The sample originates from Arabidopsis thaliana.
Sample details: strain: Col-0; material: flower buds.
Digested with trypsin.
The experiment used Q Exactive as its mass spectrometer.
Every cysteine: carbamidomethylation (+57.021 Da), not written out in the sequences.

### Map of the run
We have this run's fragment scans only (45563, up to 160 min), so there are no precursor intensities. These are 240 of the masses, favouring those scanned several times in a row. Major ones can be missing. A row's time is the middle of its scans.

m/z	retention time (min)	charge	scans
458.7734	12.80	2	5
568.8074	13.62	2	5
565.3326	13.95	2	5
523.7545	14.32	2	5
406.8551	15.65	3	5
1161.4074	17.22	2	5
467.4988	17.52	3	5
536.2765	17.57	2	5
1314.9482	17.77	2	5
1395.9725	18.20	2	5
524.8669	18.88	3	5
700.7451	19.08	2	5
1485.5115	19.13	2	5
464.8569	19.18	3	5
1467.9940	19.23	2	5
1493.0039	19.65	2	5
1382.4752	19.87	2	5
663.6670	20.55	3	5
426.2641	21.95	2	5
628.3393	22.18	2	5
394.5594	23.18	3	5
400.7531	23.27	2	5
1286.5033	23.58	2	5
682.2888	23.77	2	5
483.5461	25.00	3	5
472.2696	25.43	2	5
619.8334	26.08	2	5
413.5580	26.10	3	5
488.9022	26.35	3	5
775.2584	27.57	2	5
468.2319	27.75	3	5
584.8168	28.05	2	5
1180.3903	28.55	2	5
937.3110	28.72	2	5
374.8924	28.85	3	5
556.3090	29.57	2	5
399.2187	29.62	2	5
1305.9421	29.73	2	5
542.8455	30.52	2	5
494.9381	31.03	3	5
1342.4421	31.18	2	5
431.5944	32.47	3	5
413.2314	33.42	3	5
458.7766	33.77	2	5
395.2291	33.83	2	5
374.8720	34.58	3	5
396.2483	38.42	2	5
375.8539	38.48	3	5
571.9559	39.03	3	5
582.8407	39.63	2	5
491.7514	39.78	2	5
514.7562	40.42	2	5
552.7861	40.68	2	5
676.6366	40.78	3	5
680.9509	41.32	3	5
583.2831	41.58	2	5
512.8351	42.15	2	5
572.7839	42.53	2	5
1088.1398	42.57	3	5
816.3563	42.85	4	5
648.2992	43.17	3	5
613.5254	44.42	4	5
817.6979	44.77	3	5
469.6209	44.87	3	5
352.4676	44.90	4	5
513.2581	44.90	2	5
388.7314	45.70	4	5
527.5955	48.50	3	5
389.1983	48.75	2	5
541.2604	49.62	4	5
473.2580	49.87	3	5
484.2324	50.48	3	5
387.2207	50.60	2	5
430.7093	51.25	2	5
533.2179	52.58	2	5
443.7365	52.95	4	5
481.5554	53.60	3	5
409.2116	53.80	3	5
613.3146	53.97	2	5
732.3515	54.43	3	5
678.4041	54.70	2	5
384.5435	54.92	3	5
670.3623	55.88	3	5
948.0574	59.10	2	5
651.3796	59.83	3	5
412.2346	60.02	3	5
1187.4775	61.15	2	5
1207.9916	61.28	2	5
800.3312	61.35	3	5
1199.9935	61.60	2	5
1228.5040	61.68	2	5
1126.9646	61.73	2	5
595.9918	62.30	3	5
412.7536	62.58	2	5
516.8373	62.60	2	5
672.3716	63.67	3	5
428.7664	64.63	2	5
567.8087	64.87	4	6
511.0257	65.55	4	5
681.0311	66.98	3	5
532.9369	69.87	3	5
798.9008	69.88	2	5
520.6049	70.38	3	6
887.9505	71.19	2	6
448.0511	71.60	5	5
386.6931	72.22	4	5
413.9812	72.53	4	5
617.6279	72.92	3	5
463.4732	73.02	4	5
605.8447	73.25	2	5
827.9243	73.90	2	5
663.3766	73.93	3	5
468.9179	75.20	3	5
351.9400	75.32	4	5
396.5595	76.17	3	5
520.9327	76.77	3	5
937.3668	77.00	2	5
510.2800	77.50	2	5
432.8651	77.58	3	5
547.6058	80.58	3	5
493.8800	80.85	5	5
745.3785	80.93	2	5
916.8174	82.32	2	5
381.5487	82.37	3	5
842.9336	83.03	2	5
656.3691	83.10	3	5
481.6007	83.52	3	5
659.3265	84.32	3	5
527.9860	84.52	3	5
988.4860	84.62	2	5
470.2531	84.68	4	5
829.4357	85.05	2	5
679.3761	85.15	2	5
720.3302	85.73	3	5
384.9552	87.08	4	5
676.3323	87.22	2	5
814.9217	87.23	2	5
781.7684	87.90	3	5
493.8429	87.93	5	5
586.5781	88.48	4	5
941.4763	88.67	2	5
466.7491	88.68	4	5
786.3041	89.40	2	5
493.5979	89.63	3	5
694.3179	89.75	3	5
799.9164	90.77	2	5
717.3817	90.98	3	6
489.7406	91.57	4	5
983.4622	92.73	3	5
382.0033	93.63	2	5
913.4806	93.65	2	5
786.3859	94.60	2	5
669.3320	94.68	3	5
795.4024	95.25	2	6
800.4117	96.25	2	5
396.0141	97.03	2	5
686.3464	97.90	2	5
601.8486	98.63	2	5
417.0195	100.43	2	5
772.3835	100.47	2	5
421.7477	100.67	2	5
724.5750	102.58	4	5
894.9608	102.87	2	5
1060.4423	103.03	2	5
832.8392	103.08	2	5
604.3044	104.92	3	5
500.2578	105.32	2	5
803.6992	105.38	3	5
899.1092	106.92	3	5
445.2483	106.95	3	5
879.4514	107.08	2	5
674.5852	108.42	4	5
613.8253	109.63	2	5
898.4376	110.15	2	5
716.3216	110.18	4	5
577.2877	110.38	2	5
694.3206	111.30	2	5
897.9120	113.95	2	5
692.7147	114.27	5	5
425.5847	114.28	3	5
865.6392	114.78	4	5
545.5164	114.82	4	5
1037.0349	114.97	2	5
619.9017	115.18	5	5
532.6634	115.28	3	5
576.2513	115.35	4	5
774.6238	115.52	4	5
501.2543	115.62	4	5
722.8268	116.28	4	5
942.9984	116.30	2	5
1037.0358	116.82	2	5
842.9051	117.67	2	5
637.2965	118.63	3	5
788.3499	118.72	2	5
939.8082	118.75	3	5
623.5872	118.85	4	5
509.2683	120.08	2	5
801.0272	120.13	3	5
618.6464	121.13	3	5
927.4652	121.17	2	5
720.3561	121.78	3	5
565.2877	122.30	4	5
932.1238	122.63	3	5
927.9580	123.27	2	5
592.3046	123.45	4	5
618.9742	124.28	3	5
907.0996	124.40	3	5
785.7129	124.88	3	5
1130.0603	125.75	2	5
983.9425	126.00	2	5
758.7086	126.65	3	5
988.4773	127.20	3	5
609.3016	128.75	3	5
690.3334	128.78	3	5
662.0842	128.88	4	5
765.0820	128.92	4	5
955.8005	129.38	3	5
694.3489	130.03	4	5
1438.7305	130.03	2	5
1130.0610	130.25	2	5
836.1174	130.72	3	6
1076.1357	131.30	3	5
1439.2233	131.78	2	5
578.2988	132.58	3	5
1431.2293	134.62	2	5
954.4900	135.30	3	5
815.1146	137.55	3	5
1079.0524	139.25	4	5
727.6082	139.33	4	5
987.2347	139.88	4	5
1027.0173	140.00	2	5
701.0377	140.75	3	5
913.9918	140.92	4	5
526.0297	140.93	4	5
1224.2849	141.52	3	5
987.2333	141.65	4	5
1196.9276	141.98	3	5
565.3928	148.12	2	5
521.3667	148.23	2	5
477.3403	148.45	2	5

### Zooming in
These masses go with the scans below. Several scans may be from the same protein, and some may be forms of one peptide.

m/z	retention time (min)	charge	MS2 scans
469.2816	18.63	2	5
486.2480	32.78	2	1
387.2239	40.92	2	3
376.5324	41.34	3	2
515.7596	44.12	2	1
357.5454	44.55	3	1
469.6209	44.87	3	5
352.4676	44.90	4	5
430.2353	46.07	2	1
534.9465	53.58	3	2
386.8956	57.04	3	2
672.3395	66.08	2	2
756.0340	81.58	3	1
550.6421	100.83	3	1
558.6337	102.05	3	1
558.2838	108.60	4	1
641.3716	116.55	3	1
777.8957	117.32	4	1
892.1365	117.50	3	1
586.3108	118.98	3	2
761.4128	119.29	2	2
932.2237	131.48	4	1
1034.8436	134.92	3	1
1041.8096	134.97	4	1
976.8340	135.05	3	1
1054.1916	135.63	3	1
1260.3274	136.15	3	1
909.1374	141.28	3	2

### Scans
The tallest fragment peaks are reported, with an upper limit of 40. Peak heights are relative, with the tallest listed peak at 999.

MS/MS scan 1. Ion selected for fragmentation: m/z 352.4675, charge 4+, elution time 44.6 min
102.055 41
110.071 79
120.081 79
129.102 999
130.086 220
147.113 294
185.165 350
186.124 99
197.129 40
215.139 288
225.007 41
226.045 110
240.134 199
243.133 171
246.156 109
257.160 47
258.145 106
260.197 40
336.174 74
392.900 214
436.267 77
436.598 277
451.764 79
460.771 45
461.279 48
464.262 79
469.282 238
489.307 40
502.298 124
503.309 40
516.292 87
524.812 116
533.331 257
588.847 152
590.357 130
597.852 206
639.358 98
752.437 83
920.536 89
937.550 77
Assignments:
m/z 147.113: y1 +K
m/z 502.298: y4 +NLQ
m/z 639.358: y5 +H
m/z 752.437: y6 +L
m/z 937.550: y8 +GK
m/z 469.282: y8++
m/z 533.331: y9++ +K
m/z 597.852: y10++ +E
m/z 436.598: y11+++ +I
m/z 129.102: y1-H2O
m/z 130.086: y1-NH3
m/z 257.160: y2-H2O
m/z 258.145: y2-NH3
m/z 920.536: y8-NH3
m/z 460.771: y8-NH3++
m/z 524.812: y9-NH3++
m/z 588.847: y10-H2O++
m/z 185.165: a2
m/z 186.124: KG internal
m/z 215.139: IE-CO internal
m/z 243.133: IE internal
m/z 436.267: GKLH internal
m/z 102.055: imm(E)
m/z 110.071: imm(H)
Assignment: VIEKGKLHNLQK (firm)

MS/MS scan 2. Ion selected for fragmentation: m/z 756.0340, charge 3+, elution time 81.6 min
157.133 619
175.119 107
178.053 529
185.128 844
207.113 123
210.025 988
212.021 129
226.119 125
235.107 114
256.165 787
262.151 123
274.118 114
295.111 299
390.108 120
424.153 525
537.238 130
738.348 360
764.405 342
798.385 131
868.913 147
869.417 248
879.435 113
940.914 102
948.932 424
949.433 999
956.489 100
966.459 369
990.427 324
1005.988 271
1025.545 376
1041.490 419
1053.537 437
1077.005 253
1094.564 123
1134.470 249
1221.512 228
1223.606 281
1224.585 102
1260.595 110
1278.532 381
Assignments:
m/z 175.119: y1 +R
m/z 262.151: y2 +S
m/z 764.405: y6
m/z 879.435: y7 +D
m/z 966.459: y8 +S
m/z 1094.564: y9 +K
m/z 1223.606: y10 +E
m/z 868.913: y15++
m/z 948.932: y16++ +C
m/z 185.128: b2 +IA
m/z 256.165: b3 +A
m/z 949.433: y8-NH3
m/z 157.133: a2
m/z 390.108: CND internal
m/z 869.417: y15++ M+1
Assignment: IAAICNDANVEKSDQQFVSR as its M+1 isotope (good)

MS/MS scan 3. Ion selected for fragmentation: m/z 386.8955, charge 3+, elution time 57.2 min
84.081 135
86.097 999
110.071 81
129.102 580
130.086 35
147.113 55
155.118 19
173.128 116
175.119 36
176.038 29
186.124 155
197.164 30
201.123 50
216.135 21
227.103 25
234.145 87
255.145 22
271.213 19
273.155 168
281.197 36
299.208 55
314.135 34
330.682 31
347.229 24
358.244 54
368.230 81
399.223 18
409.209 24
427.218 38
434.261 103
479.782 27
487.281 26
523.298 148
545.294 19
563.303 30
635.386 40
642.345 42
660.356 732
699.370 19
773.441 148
Assignments:
m/z 147.113: y1 +K
m/z 234.145: y2 +S
m/z 347.229: y3 +L
m/z 434.261: y4 +S
m/z 563.303: y5 +E
m/z 660.356: y6 +P
m/z 330.682: y6++
m/z 773.441: y7 +I
m/z 479.782: y9++ +GK
m/z 523.298: y10++ +S
m/z 201.123: b2 +LS
m/z 129.102: y1-H2O
m/z 130.086: y1-NH3
m/z 216.135: y2-H2O
m/z 545.294: y5-H2O
m/z 642.345: y6-H2O
m/z 368.230: b4-H2O
m/z 173.128: a2
m/z 186.124: GK internal
m/z 227.103: PE internal
m/z 255.145: SGK-H2O internal
m/z 273.155: SGK internal
m/z 299.208: GKI internal
m/z 314.135: PES internal
m/z 427.218: IPES internal
m/z 84.081: imm(K-NH3)
m/z 86.097: imm(L/I)
Assignment: LSGKIPESLSK (firm)

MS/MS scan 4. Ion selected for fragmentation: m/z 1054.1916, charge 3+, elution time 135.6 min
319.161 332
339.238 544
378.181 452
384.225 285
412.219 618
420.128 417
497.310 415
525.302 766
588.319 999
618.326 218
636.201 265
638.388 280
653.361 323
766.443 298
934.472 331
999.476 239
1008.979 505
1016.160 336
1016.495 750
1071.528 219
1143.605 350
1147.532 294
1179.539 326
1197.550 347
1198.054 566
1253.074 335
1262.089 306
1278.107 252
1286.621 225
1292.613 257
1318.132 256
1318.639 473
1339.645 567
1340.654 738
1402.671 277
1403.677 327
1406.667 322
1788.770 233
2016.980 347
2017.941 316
Assignments:
m/z 378.181: y3 +KAC
m/z 588.319: y5 +PL
m/z 1179.539: y10
m/z 1292.613: y11 +I
m/z 1406.667: y12 +N
m/z 1008.979: y18++
m/z 1197.550: y21++ +TFE
m/z 1318.132: y23++ +LQ
m/z 1016.160: y28+++
m/z 412.219: b5
m/z 525.302: b6 +L
m/z 638.388: b7 +L
m/z 766.443: b8 +Q
m/z 1143.605: b11 +TFE
m/z 934.472: b18++
m/z 1286.621: b24++
m/z 1253.074: y22-NH3++
m/z 1278.107: b24-NH3++
m/z 384.225: a5
m/z 497.310: a6
m/z 339.238: PLK internal
m/z 1016.495: y28+++ M+1
m/z 1198.054: y21++ M+1
m/z 1318.639: y23++ M+1
Assignment: IPSGGLLQTFEPSAFAHNICLCGTPLKAC as its M+1 isotope (good)

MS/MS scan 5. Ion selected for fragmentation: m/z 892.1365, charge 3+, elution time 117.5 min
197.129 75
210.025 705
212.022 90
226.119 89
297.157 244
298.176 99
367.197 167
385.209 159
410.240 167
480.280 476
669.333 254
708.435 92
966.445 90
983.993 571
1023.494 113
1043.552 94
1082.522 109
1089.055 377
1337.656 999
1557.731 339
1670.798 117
Assignments:
m/z 1082.522: y10
m/z 1337.656: y13 +PSA
m/z 669.333: y13++
m/z 1557.731: y15 +GY
m/z 1670.798: y16 +I
m/z 983.993: y19++ +PQA
m/z 1089.055: y21++ +PI
m/z 298.176: b3 +TPV
m/z 385.209: b4 +S
m/z 708.435: b7 +LPI
m/z 367.197: b4-H2O
m/z 480.280: b5-H2O
m/z 197.129: PV internal
m/z 226.119: PQ internal
m/z 297.157: PQA internal
m/z 410.240: IPQA internal
Assignment: TPVSLPIPQAIGYPSASGAGHELQQR (good)

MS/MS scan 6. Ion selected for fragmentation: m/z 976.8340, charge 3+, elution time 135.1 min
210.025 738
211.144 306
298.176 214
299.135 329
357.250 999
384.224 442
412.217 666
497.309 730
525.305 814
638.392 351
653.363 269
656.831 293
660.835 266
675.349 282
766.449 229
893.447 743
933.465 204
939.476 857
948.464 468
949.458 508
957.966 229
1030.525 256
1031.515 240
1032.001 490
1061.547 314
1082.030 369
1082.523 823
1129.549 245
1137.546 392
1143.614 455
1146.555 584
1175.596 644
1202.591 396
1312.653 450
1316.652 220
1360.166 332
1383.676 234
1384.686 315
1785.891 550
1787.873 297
Assignments:
m/z 357.250: y3 +PLK
m/z 675.349: y6 +CGT
m/z 948.464: y8 +CL
m/z 1061.547: y9 +I
m/z 1175.596: y10 +N
m/z 1312.653: y11 +H
m/z 656.831: y11++
m/z 1383.676: y12 +A
m/z 1785.891: y16
m/z 893.447: y16++
m/z 957.966: y17++ +E
m/z 1031.515: y18++ +F
m/z 1082.030: y19++ +T
m/z 1202.591: y21++ +LQ
m/z 211.144: b2 +IP
m/z 298.176: b3 +S
m/z 412.217: b5 +GG
m/z 525.305: b6 +L
m/z 638.392: b7 +L
m/z 766.449: b8 +Q
m/z 1143.614: b11 +TFE
m/z 497.309: y5-H2O
m/z 949.458: y17-NH3++
m/z 1137.546: y20-NH3++
m/z 384.224: a5
m/z 299.135: PSGG internal
m/z 1082.523: y19++ M+1
m/z 1384.686: y12 M+1
Assignment: IPSGGLLQTFEPSAFAHNICLCGTPLK (firm)

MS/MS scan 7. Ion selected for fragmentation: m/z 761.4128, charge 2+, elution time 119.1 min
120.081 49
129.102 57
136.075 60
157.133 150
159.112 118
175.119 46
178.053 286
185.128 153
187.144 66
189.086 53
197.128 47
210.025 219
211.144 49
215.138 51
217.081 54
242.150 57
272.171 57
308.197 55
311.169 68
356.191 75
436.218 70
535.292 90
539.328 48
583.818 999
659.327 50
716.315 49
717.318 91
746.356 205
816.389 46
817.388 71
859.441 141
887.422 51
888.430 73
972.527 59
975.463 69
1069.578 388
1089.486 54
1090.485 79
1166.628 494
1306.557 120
Assignments:
m/z 175.119: y1 +R
m/z 272.171: y2 +P
m/z 659.327: y5 +SWN
m/z 746.356: y6 +S
m/z 859.441: y7 +L
m/z 972.527: y8 +L
m/z 1069.578: y9 +P
m/z 535.292: y9++
m/z 1166.628: y10 +P
m/z 583.818: y10++
m/z 185.128: b2 +AL
m/z 242.150: b3 +G
m/z 356.191: b4 +N
m/z 436.218: b5-NH3
m/z 157.133: a2
m/z 211.144: PL internal
m/z 308.197: PPL internal
Assignment: ALGNPPLLSSWNPR (firm)

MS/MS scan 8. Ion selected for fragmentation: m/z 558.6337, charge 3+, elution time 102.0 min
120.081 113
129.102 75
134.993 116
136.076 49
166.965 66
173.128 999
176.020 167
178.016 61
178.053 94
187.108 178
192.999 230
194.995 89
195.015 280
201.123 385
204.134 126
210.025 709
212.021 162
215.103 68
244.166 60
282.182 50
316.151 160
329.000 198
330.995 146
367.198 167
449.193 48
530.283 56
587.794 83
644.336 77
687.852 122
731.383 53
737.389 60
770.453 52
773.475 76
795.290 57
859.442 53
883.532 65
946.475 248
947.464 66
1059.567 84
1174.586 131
Assignments:
m/z 204.134: y2 +GK
m/z 367.198: y3 +Y
m/z 731.383: y6 +NHI
m/z 859.442: y7 +Q
m/z 946.475: y8 +S
m/z 1059.567: y9 +L
m/z 530.283: y9++
m/z 1174.586: y10 +D
m/z 587.794: y10++
m/z 644.336: y11++ +L
m/z 687.852: y12++ +S
m/z 737.389: y13++ +V
m/z 201.123: b2 +SI
m/z 129.102: y1-H2O
m/z 187.108: y2-NH3
m/z 282.182: b3-H2O
m/z 173.128: a2
m/z 316.151: SLD internal
m/z 136.076: imm(Y)
Assignment: SIVSLDLSQNHIYGK (firm)

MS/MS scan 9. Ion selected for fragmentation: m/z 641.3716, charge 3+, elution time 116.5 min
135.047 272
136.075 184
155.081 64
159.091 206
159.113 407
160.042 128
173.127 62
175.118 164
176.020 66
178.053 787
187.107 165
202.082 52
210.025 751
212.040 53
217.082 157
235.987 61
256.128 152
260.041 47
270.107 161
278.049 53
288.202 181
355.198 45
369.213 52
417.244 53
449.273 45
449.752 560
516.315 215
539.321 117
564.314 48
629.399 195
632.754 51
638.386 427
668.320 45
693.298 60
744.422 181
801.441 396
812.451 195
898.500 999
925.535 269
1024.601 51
Assignments:
m/z 175.118: y1 +R
m/z 288.202: y2 +L
m/z 417.244: y3 +E
m/z 516.315: y4 +V
m/z 629.399: y5 +I
m/z 744.422: y6 +D
m/z 801.441: y7 +G
m/z 898.500: y8 +P
m/z 449.752: y8++
m/z 187.107: b2 +VS
m/z 812.451: b8
m/z 925.535: b9 +L
m/z 1024.601: b10 +V
m/z 256.128: b3-H2O
m/z 369.213: b4-H2O
m/z 159.113: a2
m/z 155.081: PG internal
m/z 270.107: PGD internal
m/z 539.321: PAKEL internal
m/z 638.386: PAKELV internal
Assignment: VSSLPAKELVPGDIVELR (firm)

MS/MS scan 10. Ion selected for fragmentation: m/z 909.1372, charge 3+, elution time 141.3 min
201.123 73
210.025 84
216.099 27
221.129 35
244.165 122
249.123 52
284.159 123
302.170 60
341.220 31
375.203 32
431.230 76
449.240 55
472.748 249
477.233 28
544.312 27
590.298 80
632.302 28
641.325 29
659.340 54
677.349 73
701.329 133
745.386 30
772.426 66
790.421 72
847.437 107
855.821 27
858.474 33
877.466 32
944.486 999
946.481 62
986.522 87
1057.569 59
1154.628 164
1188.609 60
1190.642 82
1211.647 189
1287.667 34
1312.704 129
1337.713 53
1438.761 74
Assignments:
m/z 244.165: y2 +PK
m/z 375.203: y3 +M
m/z 590.298: y5 +SQ
m/z 847.437: y8 +GSL
m/z 944.486: y9 +P
m/z 472.748: y9++
m/z 1057.569: y10 +I
m/z 1154.628: y11 +P
m/z 1211.647: y12 +G
m/z 1312.704: y13 +T
m/z 201.123: b2 +SL
m/z 302.170: b3 +T
m/z 449.240: b4 +F
m/z 677.349: b6 +LD
m/z 877.466: b8 +LS
m/z 284.159: b3-H2O
m/z 431.230: b4-H2O
m/z 544.312: b5-H2O
m/z 659.340: b6-H2O
m/z 772.426: b7-H2O
m/z 216.099: SQ internal
m/z 221.129: TF-CO internal
m/z 249.123: TF internal
m/z 477.233: TFLD internal
Assignment: SLTFLDLSFNQFTGPIPGSLSQMPK (firm)

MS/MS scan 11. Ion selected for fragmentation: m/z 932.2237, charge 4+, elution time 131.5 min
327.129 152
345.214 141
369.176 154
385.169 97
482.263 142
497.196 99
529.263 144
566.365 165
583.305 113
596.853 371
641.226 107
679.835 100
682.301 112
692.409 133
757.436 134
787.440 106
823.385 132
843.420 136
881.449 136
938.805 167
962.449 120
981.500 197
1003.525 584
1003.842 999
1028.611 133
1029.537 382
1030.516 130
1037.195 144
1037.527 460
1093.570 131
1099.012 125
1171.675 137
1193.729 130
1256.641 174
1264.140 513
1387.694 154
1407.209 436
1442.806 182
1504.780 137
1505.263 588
Assignments:
m/z 1029.537: y8
m/z 1256.641: y10 +QV
m/z 1387.694: y11 +M
m/z 843.420: y14++ +QGL
m/z 1093.570: y19++
m/z 1264.140: y22++ +PED
m/z 1504.780: y27++
m/z 1003.525: y27+++
m/z 1037.195: y28+++ +T
m/z 529.263: b5
m/z 369.176: PVGD internal
m/z 482.263: PVGDL internal
m/z 583.305: PEDKL internal
m/z 1037.527: y28+++ M+1
Assignment: ALENTSTPVGDLPEDKLTTGQGLMQVDKAYEYLK as its M+1 isotope (good)

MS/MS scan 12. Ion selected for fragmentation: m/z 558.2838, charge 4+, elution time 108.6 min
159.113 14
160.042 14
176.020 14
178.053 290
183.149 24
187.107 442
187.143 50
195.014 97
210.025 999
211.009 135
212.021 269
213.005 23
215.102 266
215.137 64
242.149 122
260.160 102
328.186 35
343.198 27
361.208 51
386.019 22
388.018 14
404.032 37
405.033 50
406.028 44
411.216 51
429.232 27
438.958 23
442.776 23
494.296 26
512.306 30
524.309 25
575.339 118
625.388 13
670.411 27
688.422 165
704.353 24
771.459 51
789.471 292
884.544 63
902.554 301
Assignments: no ion series assigned
Assignment: none found

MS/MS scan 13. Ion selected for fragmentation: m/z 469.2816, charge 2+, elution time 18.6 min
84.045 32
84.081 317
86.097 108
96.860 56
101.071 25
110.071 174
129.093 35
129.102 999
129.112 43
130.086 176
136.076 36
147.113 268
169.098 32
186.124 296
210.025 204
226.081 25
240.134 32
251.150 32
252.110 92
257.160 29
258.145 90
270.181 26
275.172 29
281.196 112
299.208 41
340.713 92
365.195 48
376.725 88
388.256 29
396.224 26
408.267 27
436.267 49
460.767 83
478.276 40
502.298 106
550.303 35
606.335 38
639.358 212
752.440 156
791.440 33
Relative to scan 1, the neutral mass is about 469.29 Da lighter. The peaks in common include that scan's y1, y4, y5 and y6.
Assignments:
m/z 147.113: y1 +K
m/z 275.172: y2 +Q
m/z 388.256: y3 +L
m/z 502.298: y4 +N
m/z 639.358: y5 +H
m/z 752.440: y6 +L
m/z 376.725: y6++
m/z 186.124: b2 +GK
m/z 299.208: b3 +L
m/z 436.267: b4 +H
m/z 129.102: y1-H2O
m/z 130.086: y1-NH3
m/z 257.160: y2-H2O
m/z 258.145: y2-NH3
m/z 169.098: b2-NH3
m/z 281.196: b3-H2O
m/z 460.767: precursor-NH3++
m/z 251.150: LH internal
m/z 252.110: HN internal
m/z 365.195: LHN internal
m/z 478.276: LHNL internal
m/z 84.045: imm(Q-NH3)
m/z 84.081: imm(K-NH3)
m/z 86.097: imm(L/I)
m/z 101.071: imm(Q)
m/z 110.071: imm(H)
Assignment: GKLHNLQK (firm)

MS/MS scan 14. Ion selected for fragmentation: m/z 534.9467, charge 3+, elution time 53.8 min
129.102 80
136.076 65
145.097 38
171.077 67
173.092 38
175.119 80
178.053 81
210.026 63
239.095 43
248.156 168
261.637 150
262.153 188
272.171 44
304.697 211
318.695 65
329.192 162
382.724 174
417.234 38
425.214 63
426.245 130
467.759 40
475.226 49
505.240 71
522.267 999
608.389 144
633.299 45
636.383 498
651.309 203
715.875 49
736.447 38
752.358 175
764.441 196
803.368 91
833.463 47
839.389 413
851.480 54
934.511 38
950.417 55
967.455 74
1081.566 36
Assignments:
m/z 175.119: y1 +R
m/z 262.153: y2 +S
m/z 425.214: y3 +Y
m/z 522.267: y4 +P
m/z 261.637: y4++
m/z 651.309: y5 +E
m/z 752.358: y6 +T
m/z 839.389: y7 +S
m/z 967.455: y8 +Q
m/z 715.875: y12++
m/z 173.092: b2 +AT
m/z 329.192: b3 +R
m/z 426.245: b4 +P
m/z 636.383: b6 +PL
m/z 318.695: b6++
m/z 764.441: b7 +Q
m/z 382.724: b7++
m/z 851.480: b8 +S
m/z 1081.566: b10 +TE
m/z 505.240: y4-NH3
m/z 633.299: y5-H2O
m/z 950.417: y8-NH3
m/z 475.226: y8-H2O++
m/z 833.463: b8-H2O
m/z 417.234: b8-H2O++
m/z 934.511: b9-H2O
m/z 467.759: b9-H2O++
m/z 145.097: a2
m/z 608.389: a6
m/z 736.447: a7
m/z 136.076: imm(Y)
Assignment: ATRPPLQSTEPYSR (firm)

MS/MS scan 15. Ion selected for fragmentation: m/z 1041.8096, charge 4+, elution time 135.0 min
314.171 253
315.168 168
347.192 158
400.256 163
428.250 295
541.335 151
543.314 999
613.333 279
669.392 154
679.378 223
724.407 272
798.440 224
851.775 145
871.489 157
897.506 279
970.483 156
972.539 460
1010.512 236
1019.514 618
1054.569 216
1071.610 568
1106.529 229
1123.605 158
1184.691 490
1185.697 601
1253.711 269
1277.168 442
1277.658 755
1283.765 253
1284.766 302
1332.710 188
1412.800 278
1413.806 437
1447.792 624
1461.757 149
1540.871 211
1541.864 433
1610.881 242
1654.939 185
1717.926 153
Assignments:
m/z 1123.605: y10
m/z 1447.792: y13 +PNL
m/z 724.407: y13++
m/z 1717.926: y16 +GNV
m/z 1054.569: y20++
m/z 1277.168: y24++
m/z 851.775: y24+++
m/z 314.171: b3 +LEA
m/z 1610.881: b15
m/z 1332.710: y12-H2O
m/z 315.168: LSN internal
m/z 400.256: KLTG internal
m/z 1277.658: y24++ M+1
Assignment: LEAIQINDNKLTGSIPNSFGSFVGNVPNLYLSNNKLSGK as its M+1 isotope (tentative); else LEAIQINDNKLTGSIPN[Deamidated]SFGSFVGNVPNLYLSNNKLSGK (speculative)
The 1 Da shift has two readings: isotope or deamidation.

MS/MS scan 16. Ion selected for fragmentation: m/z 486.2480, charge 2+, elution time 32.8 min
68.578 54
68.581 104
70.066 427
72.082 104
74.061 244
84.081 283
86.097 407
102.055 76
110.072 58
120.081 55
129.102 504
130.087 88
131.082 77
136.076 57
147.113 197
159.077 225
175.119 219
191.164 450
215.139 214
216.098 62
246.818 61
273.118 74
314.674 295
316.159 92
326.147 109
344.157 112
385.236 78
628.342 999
Assignments:
m/z 175.119: y1 +R
m/z 628.342: y6
m/z 314.674: y6++
m/z 159.077: b2 +TG
m/z 216.098: b3 +G
m/z 273.118: b4 +G
m/z 344.157: b5 +A
m/z 326.147: b5-H2O
m/z 74.061: a1
m/z 131.082: a2
m/z 316.159: a5
m/z 70.066: imm(P)
m/z 86.097: imm(L/I)
m/z 102.055: imm(E)
Assignment: TGGGAPGGIER (firm)

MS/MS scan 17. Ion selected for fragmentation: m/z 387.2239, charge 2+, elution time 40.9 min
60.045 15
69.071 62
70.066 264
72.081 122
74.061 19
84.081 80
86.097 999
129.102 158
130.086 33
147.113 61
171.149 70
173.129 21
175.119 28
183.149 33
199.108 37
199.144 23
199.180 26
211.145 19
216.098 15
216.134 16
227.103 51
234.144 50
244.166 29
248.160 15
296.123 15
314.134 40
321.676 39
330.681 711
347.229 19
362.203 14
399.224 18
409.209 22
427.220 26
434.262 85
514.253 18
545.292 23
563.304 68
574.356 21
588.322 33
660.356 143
Relative to scan 3, the neutral mass is about 385.23 Da lighter. Shared peaks include that scan's y1, y2, y3, y4, y5, y6 and y6++.
Assignments:
m/z 147.113: y1 +K
m/z 234.144: y2 +S
m/z 347.229: y3 +L
m/z 434.262: y4 +S
m/z 563.304: y5 +E
m/z 660.356: y6 +P
m/z 330.681: y6++
m/z 211.145: b2 +IP
m/z 427.220: b4 +ES
m/z 129.102: y1-H2O
m/z 130.086: y1-NH3
m/z 216.134: y2-H2O
m/z 545.292: y5-H2O
m/z 321.676: y6-H2O++
m/z 409.209: b4-H2O
m/z 183.149: a2
m/z 399.224: a4
m/z 199.108: PE-CO internal
m/z 227.103: PE internal
m/z 296.123: PES-H2O internal
m/z 314.134: PES internal
m/z 514.253: PESLS internal
m/z 60.045: imm(S)
m/z 70.066: imm(P)
m/z 84.081: imm(K-NH3)
m/z 86.097: imm(L/I)
Assignment: IPESLSK (firm)

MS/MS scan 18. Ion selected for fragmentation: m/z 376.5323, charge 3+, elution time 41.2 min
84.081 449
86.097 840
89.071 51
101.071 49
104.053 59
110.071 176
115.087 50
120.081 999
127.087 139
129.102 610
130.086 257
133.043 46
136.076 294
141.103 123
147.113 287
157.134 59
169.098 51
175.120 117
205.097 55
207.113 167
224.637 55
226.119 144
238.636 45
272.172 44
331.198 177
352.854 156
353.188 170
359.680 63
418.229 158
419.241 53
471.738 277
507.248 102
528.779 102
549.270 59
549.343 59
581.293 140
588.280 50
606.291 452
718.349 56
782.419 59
Assignments:
m/z 147.113: y1 +K
m/z 581.293: y5
m/z 718.349: y6 +H
m/z 359.680: y6++
m/z 528.779: y9++ +PQL
m/z 352.854: y9+++
m/z 169.098: b2 +AP
m/z 129.102: y1-H2O
m/z 130.086: y1-NH3
m/z 471.738: y8-NH3++
m/z 141.103: a2
m/z 84.081: imm(K-NH3)
m/z 86.097: imm(L/I)
m/z 101.071: imm(Q)
m/z 110.071: imm(H)
m/z 136.076: imm(Y)
m/z 353.188: y9+++ M+1
Assignment: APQLHAEAYK (firm)

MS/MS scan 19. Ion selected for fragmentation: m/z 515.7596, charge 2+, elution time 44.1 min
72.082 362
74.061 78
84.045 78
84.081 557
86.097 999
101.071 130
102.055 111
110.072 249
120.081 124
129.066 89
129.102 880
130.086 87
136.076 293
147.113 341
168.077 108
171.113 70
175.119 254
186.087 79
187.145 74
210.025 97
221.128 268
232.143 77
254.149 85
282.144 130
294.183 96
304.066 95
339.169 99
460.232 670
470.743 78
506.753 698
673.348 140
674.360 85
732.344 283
Assignments:
m/z 175.119: y1 +R
m/z 232.143: y2 +G
m/z 460.232: y4 +PM
m/z 732.344: y7 +GSQ
m/z 186.087: b2 +QG
m/z 168.077: b2-H2O
m/z 282.144: b3-NH3
m/z 339.169: b4-NH3
m/z 101.071: a1
m/z 506.753: precursor-H2O++
m/z 171.113: GL internal
m/z 84.045: imm(Q-NH3)
m/z 86.097: imm(L/I)
Assignment: QGLGSQPMGR (good)

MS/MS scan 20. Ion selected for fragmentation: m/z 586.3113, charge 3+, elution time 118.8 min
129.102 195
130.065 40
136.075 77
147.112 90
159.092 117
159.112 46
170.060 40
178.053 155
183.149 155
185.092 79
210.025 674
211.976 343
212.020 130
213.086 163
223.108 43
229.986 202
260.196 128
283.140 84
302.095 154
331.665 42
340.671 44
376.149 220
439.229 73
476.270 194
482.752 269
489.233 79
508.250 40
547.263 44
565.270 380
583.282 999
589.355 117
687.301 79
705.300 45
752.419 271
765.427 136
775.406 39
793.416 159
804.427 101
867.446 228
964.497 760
Assignments:
m/z 147.112: y1 +K
m/z 260.196: y2 +L
m/z 476.270: y4 +SE
m/z 589.355: y5 +I
m/z 752.419: y6 +Y
m/z 867.446: y7 +D
m/z 964.497: y8 +P
m/z 482.752: y8++
m/z 439.229: b4
m/z 583.282: b6 +SG
m/z 340.671: b7++ +P
m/z 793.416: b8 +I
m/z 129.102: y1-H2O
m/z 508.250: b5-H2O
m/z 565.270: b6-H2O
m/z 283.140: b6-H2O++
m/z 331.665: b7-H2O++
m/z 775.406: b8-H2O
m/z 765.427: a8
m/z 185.092: PD-CO internal
m/z 213.086: PD internal
m/z 376.149: PDY internal
m/z 489.233: IPDY internal
m/z 136.075: imm(Y)
Assignment: HTSLSGPIPDYISELK (firm)

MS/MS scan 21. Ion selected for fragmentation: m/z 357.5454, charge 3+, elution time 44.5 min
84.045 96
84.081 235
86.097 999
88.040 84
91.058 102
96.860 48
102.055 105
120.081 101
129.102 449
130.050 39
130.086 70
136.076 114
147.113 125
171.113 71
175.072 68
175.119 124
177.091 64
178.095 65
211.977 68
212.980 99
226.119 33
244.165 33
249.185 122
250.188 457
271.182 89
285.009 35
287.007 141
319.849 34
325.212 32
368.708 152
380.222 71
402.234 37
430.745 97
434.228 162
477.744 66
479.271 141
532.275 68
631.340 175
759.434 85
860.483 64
Assignments:
m/z 175.119: y1 +R
m/z 532.275: y4 +EVE
m/z 631.340: y5 +V
m/z 759.434: y6 +K
m/z 380.222: y6++
m/z 860.483: y7 +T
m/z 430.745: y7++
m/z 479.271: y8++ +P
m/z 319.849: y8+++
m/z 84.045: imm(E-H2O)
m/z 84.081: imm(K-NH3)
m/z 86.097: imm(L/I)
m/z 102.055: imm(E)
Assignment: IPTKVEVER (firm)

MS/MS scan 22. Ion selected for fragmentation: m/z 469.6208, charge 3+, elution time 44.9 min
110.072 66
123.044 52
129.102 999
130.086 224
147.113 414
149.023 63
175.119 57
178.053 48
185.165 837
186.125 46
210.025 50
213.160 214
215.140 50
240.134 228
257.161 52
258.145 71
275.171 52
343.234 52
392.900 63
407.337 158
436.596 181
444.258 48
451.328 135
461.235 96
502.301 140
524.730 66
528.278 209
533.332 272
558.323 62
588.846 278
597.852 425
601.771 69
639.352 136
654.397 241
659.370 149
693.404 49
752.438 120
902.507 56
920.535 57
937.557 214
The same neutral mass as scan 1, at another charge and at about the same time. Recurring here: that scan's y1, y4, y5, y6, y8, y9++, y10++ and y11+++.
Assignments:
m/z 147.113: y1 +K
m/z 275.171: y2 +Q
m/z 502.301: y4 +NL
m/z 639.352: y5 +H
m/z 752.438: y6 +L
m/z 937.557: y8 +GK
m/z 533.332: y9++ +K
m/z 597.852: y10++ +E
m/z 654.397: y11++ +I
m/z 436.596: y11+++
m/z 213.160: b2 +VI
m/z 129.102: y1-H2O
m/z 130.086: y1-NH3
m/z 257.161: y2-H2O
m/z 258.145: y2-NH3
m/z 920.535: y8-NH3
m/z 588.846: y10-H2O++
m/z 185.165: a2
m/z 186.125: KG internal
m/z 110.072: imm(H)
Assignment: VIEKGKLHNLQK (firm)

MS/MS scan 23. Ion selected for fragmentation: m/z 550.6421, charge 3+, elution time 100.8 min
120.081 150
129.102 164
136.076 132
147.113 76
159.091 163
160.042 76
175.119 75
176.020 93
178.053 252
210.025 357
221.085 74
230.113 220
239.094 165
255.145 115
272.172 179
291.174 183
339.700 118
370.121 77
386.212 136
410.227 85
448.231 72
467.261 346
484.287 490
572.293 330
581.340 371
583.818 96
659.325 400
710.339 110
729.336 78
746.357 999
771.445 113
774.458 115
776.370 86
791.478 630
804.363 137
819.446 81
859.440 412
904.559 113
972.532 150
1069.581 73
Against scan 7, the neutral mass is about 128.09 Da heavier. The peaks in common include that scan's y1, y2, y5, y6, y7, y8, y9 and y10++. Shifted by that mass: that scan's b4 to 484.287 (b5 here).
Assignments:
m/z 175.119: y1 +R
m/z 272.172: y2 +P
m/z 386.212: y3 +N
m/z 572.293: y4 +W
m/z 659.325: y5 +S
m/z 746.357: y6 +S
m/z 859.440: y7 +L
m/z 972.532: y8 +L
m/z 1069.581: y9 +P
m/z 583.818: y10++ +P
m/z 484.287: b5
m/z 581.340: b6 +P
m/z 291.174: b6++
m/z 339.700: b7++ +P
m/z 791.478: b8 +L
m/z 904.559: b9 +L
m/z 255.145: y2-NH3
m/z 729.336: y6-NH3
m/z 467.261: b5-NH3
m/z 774.458: b8-NH3
m/z 159.091: imm(W)
Assignment: KALGNPPLLSSWNPR (firm)

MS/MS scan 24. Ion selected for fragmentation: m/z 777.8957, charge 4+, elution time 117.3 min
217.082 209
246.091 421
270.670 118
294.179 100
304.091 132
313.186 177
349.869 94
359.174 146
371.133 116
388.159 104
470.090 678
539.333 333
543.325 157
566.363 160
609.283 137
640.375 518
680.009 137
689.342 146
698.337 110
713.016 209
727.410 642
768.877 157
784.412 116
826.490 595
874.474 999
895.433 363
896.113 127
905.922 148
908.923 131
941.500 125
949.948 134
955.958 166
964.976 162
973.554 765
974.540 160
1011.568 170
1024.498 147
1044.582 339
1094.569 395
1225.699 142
Assignments: no ion series assigned
Assignment: unknown

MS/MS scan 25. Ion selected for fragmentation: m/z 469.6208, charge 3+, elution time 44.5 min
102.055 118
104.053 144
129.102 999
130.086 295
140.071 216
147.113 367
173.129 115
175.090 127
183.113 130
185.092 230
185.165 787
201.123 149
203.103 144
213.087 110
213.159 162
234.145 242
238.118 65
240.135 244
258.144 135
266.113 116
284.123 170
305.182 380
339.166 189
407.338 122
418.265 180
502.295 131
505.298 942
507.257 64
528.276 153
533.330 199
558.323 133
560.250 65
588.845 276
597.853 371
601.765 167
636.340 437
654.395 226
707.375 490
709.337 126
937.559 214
The same precursor as scan 22 and at about the same time. Shared peaks include scan 22's b2, y1, y4, y8, y9++, y10++ and y11++.
Assignments:
m/z 147.113: y1 +K
m/z 502.295: y4 +NLQ
m/z 937.559: y8
m/z 533.330: y9++ +K
m/z 597.853: y10++ +E
m/z 654.395: y11++ +I
m/z 213.159: b2 +VI
m/z 129.102: y1-H2O
m/z 130.086: y1-NH3
m/z 258.144: y2-NH3
m/z 588.845: y10-H2O++
m/z 185.165: a2
m/z 102.055: imm(E)
Assignment: VIEKGKLHNLQK (firm)

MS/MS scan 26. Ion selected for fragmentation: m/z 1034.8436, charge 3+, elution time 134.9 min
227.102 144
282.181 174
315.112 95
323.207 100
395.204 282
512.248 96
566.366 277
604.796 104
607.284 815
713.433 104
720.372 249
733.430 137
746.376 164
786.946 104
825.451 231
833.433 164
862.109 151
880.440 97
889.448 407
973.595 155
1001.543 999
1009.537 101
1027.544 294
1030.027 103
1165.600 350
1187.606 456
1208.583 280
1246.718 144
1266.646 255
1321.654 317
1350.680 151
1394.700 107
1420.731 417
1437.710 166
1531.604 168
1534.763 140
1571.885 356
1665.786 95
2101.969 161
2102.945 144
Assignments:
m/z 395.204: y3 +YGR
m/z 607.284: y5 +PD
m/z 720.372: y6 +L
m/z 1001.543: y9 +PAL
m/z 1187.606: y11 +GE
m/z 1350.680: y12 +Y
m/z 1437.710: y13 +S
m/z 1208.583: b11
m/z 604.796: b11++
m/z 1321.654: b12 +L
m/z 1420.731: b13 +V
m/z 1534.763: b14 +N
m/z 1665.786: b15 +M
m/z 2101.969: b19
m/z 227.102: EP internal
m/z 282.181: PAL internal
Assignment: ALIAALEHNCDLVNMSYGEPALLPDYGR (good)

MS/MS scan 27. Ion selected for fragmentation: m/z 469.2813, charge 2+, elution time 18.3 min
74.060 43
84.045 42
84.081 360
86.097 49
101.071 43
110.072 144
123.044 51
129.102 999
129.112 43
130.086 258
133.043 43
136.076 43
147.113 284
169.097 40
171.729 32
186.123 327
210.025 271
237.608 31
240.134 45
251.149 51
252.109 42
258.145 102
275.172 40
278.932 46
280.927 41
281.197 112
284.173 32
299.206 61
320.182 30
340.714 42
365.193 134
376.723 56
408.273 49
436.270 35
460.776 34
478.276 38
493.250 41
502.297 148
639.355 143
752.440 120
The same precursor as scan 13 and at about the same time. Recurring here: scan 13's b3, b4, y1, y2, y4, y5, y6 and y6++.
Assignments:
m/z 147.113: y1 +K
m/z 275.172: y2 +Q
m/z 502.297: y4 +NL
m/z 639.355: y5 +H
m/z 320.182: y5++
m/z 752.440: y6 +L
m/z 376.723: y6++
m/z 186.123: b2 +GK
m/z 299.206: b3 +L
m/z 436.270: b4 +H
m/z 129.102: y1-H2O
m/z 130.086: y1-NH3
m/z 258.145: y2-NH3
m/z 169.097: b2-NH3
m/z 281.197: b3-H2O
m/z 408.273: a4
m/z 251.149: LH internal
m/z 252.109: HN internal
m/z 365.193: LHN internal
m/z 478.276: LHNL internal
m/z 493.250: HNLQ internal
m/z 84.045: imm(Q-NH3)
m/z 84.081: imm(K-NH3)
m/z 86.097: imm(L/I)
m/z 101.071: imm(Q)
m/z 110.072: imm(H)
Assignment: GKLHNLQK (firm)

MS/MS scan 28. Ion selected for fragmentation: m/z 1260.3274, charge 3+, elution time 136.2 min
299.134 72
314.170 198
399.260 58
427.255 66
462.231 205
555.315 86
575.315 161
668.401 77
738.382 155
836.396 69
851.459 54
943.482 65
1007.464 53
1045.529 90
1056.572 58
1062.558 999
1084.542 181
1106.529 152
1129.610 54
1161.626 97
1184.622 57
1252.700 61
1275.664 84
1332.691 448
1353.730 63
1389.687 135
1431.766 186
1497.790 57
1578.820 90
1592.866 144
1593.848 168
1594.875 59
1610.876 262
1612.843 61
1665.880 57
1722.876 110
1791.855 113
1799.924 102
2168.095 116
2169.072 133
Assignments:
m/z 462.231: y4
m/z 575.315: y5 +L
m/z 738.382: y6 +Y
m/z 851.459: y7 +L
m/z 1062.558: y9 +PN
m/z 1161.626: y10 +V
m/z 1275.664: y11 +N
m/z 1332.691: y12 +G
m/z 1431.766: y13 +V
m/z 1578.820: y14 +F
m/z 1665.880: y15 +S
m/z 1722.876: y16 +G
m/z 2168.095: y20
m/z 1084.542: y20++
m/z 1184.622: y22++ +SI
m/z 314.170: b3 +LEA
m/z 427.255: b4 +I
m/z 555.315: b5 +Q
m/z 668.401: b6 +I
m/z 1252.700: b11
m/z 1353.730: b12 +T
m/z 1497.790: b14 +GS
m/z 1610.876: b15 +I
m/z 1045.529: y9-NH3
m/z 1592.866: b15-H2O
m/z 1593.848: b15-NH3
m/z 399.260: a4
m/z 299.134: PNS internal
Assignment: LEAIQINDNKLTGSIPNSFGSFVGNVPNLYLSNNK as its M+1 isotope (firm)

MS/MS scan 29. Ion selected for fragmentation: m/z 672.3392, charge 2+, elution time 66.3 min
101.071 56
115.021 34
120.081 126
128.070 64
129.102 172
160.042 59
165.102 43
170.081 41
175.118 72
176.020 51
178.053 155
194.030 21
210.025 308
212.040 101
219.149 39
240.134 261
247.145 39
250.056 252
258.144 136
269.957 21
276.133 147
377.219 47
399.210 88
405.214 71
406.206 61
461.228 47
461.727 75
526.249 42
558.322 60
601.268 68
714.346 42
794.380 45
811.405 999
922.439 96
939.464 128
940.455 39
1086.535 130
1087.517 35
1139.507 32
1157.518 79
Assignments:
m/z 175.118: y1 +R
m/z 399.210: y3 +SH
m/z 601.268: y5 +SD
m/z 714.346: y6 +I
m/z 811.405: y7 +P
m/z 406.206: y7++
m/z 939.464: y8 +Q
m/z 1086.535: y9 +F
m/z 258.144: b3 +ASV
m/z 405.214: b4 +F
m/z 794.380: y7-NH3
m/z 922.439: y8-NH3
m/z 461.228: y8-H2O++
m/z 461.727: y8-NH3++
m/z 240.134: b3-H2O
m/z 377.219: a4
m/z 219.149: VF-CO internal
m/z 247.145: VF internal
m/z 276.133: FQ internal
m/z 101.071: imm(Q)
m/z 120.081: imm(F)
Assignment: ASVFQPISDSHR (firm)

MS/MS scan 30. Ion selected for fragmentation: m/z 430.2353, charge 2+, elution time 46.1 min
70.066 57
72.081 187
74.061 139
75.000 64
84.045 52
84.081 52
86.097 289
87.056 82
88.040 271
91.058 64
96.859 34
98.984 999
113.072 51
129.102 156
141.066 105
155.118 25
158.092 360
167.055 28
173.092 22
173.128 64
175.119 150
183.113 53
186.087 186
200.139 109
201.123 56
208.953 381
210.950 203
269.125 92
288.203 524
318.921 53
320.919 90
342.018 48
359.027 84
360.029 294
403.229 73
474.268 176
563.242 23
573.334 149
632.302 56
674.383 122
Assignments:
m/z 175.119: y1 +R
m/z 288.203: y2 +L
m/z 403.229: y3 +D
m/z 474.268: y4 +A
m/z 573.334: y5 +V
m/z 674.383: y6 +T
m/z 186.087: b2 +NA
m/z 269.125: b3-H2O
m/z 87.056: a1
m/z 158.092: a2
m/z 72.081: imm(V)
m/z 74.061: imm(T)
m/z 86.097: imm(L/I)
m/z 88.040: imm(D)
Assignment: NATVADLR (firm)

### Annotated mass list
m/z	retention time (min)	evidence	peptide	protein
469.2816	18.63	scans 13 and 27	GKLHNLQK	CREG-like beta-barrel domain-containing protein (A0A654EI43)
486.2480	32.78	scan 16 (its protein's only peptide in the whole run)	TGGGAPGGIER	At1g15400 (rests on one peptide)
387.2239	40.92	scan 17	IPESLSK	FLR1 (or a close relative)
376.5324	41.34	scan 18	APQLHAEAYK	TOM20-3
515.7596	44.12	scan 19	QGLGSQPMGR	TOM20-3
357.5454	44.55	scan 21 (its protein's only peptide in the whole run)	IPTKVEVER	Translation initiation factor eIF2B subunit alpha (A0A1P8AVS2) (rests on one peptide)
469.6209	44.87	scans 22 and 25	VIEKGKLHNLQK	CREG-like beta-barrel domain-containing protein (A0A654EI43)
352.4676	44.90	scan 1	VIEKGKLHNLQK	CREG-like beta-barrel domain-containing protein (A0A654EI43)
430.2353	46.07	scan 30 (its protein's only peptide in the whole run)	NATVADLR	SAT5 (rests on one peptide)
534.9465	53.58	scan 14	ATRPPLQSTEPYSR	RPN2
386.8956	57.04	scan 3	LSGKIPESLSK	FLR1
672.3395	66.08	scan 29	ASVFQPISDSHR	RPN2
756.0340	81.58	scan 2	IAAICNDANVEKSDQQFVSR as its M+1 isotope	-
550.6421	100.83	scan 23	KALGNPPLLSSWNPR	FLR1
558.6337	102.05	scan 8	SIVSLDLSQNHIYGK	FLR1
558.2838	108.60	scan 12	no label	-
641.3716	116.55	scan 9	VSSLPAKELVPGDIVELR	ECA1 (or a close relative)
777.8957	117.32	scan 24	no label	-
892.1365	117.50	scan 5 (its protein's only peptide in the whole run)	TPVSLPIPQAIGYPSASGAGHELQQR	Chaperone protein dnaJ-like protein (Q9SH87) (rests on one peptide)
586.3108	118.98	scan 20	HTSLSGPIPDYISELK	FLR1
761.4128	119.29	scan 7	ALGNPPLLSSWNPR	FLR1
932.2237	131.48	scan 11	ALENTSTPVGDLPEDKLTTGQGLMQVDKAYEYLK as its M+1 isotope	TPP2
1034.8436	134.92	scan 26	ALIAALEHNCDLVNMSYGEPALLPDYGR	TPP2
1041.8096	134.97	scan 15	LEAIQINDNKLTGSIPNSFGSFVGNVPNLYLSNNKLSGK as its M+1 isotope (uncertain)	FLR1, if the peptide is right
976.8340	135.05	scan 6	IPSGGLLQTFEPSAFAHNICLCGTPLK	FLR1
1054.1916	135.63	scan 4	IPSGGLLQTFEPSAFAHNICLCGTPLKAC as its M+1 isotope	FLR1
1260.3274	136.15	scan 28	LEAIQINDNKLTGSIPNSFGSFVGNVPNLYLSNNK as its M+1 isotope	FLR1
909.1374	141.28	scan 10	SLTFLDLSFNQFTGPIPGSLSQMPK	FLR1

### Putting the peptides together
- Scans 1, 13, 22, 25 and 27: 2 peptides of CREG-like beta-barrel domain-containing protein (AN1_LOCUS4265, A0A654EI43). These scans cover residues 381-392 of its 392 residues.
- Scans 3, 4, 6, 7, 8, 10, 17, 20, 23 and 28: 10 peptides of Leucine-rich repeat protein FLOR 1 (FLR1, Q9LH52). These scans cover residues 37-51, 124-210, 259-273 and 297-325 of its 325 residues. 1 of the peptides could also come from a close relative. Scan 15 may belong here too.
- Scans 11 and 26: 2 peptides of Tripeptidyl-peptidase 2 (TPP2, F4JVN6). These scans cover residues 421-448 and 590-623 of its 1380 residues.
- Scans 14 and 29: 2 peptides of Dolichyl-diphosphooligosaccharide--protein glycosyltransferase subunit 2 (RPN2, Q93Z16). These scans cover residues 22-33 and 559-572 of its 691 residues.
- Scans 18 and 19: 2 peptides of Mitochondrial import receptor subunit TOM20-3 (TOM20-3, P82874). These scans cover residues 132-151 of its 202 residues.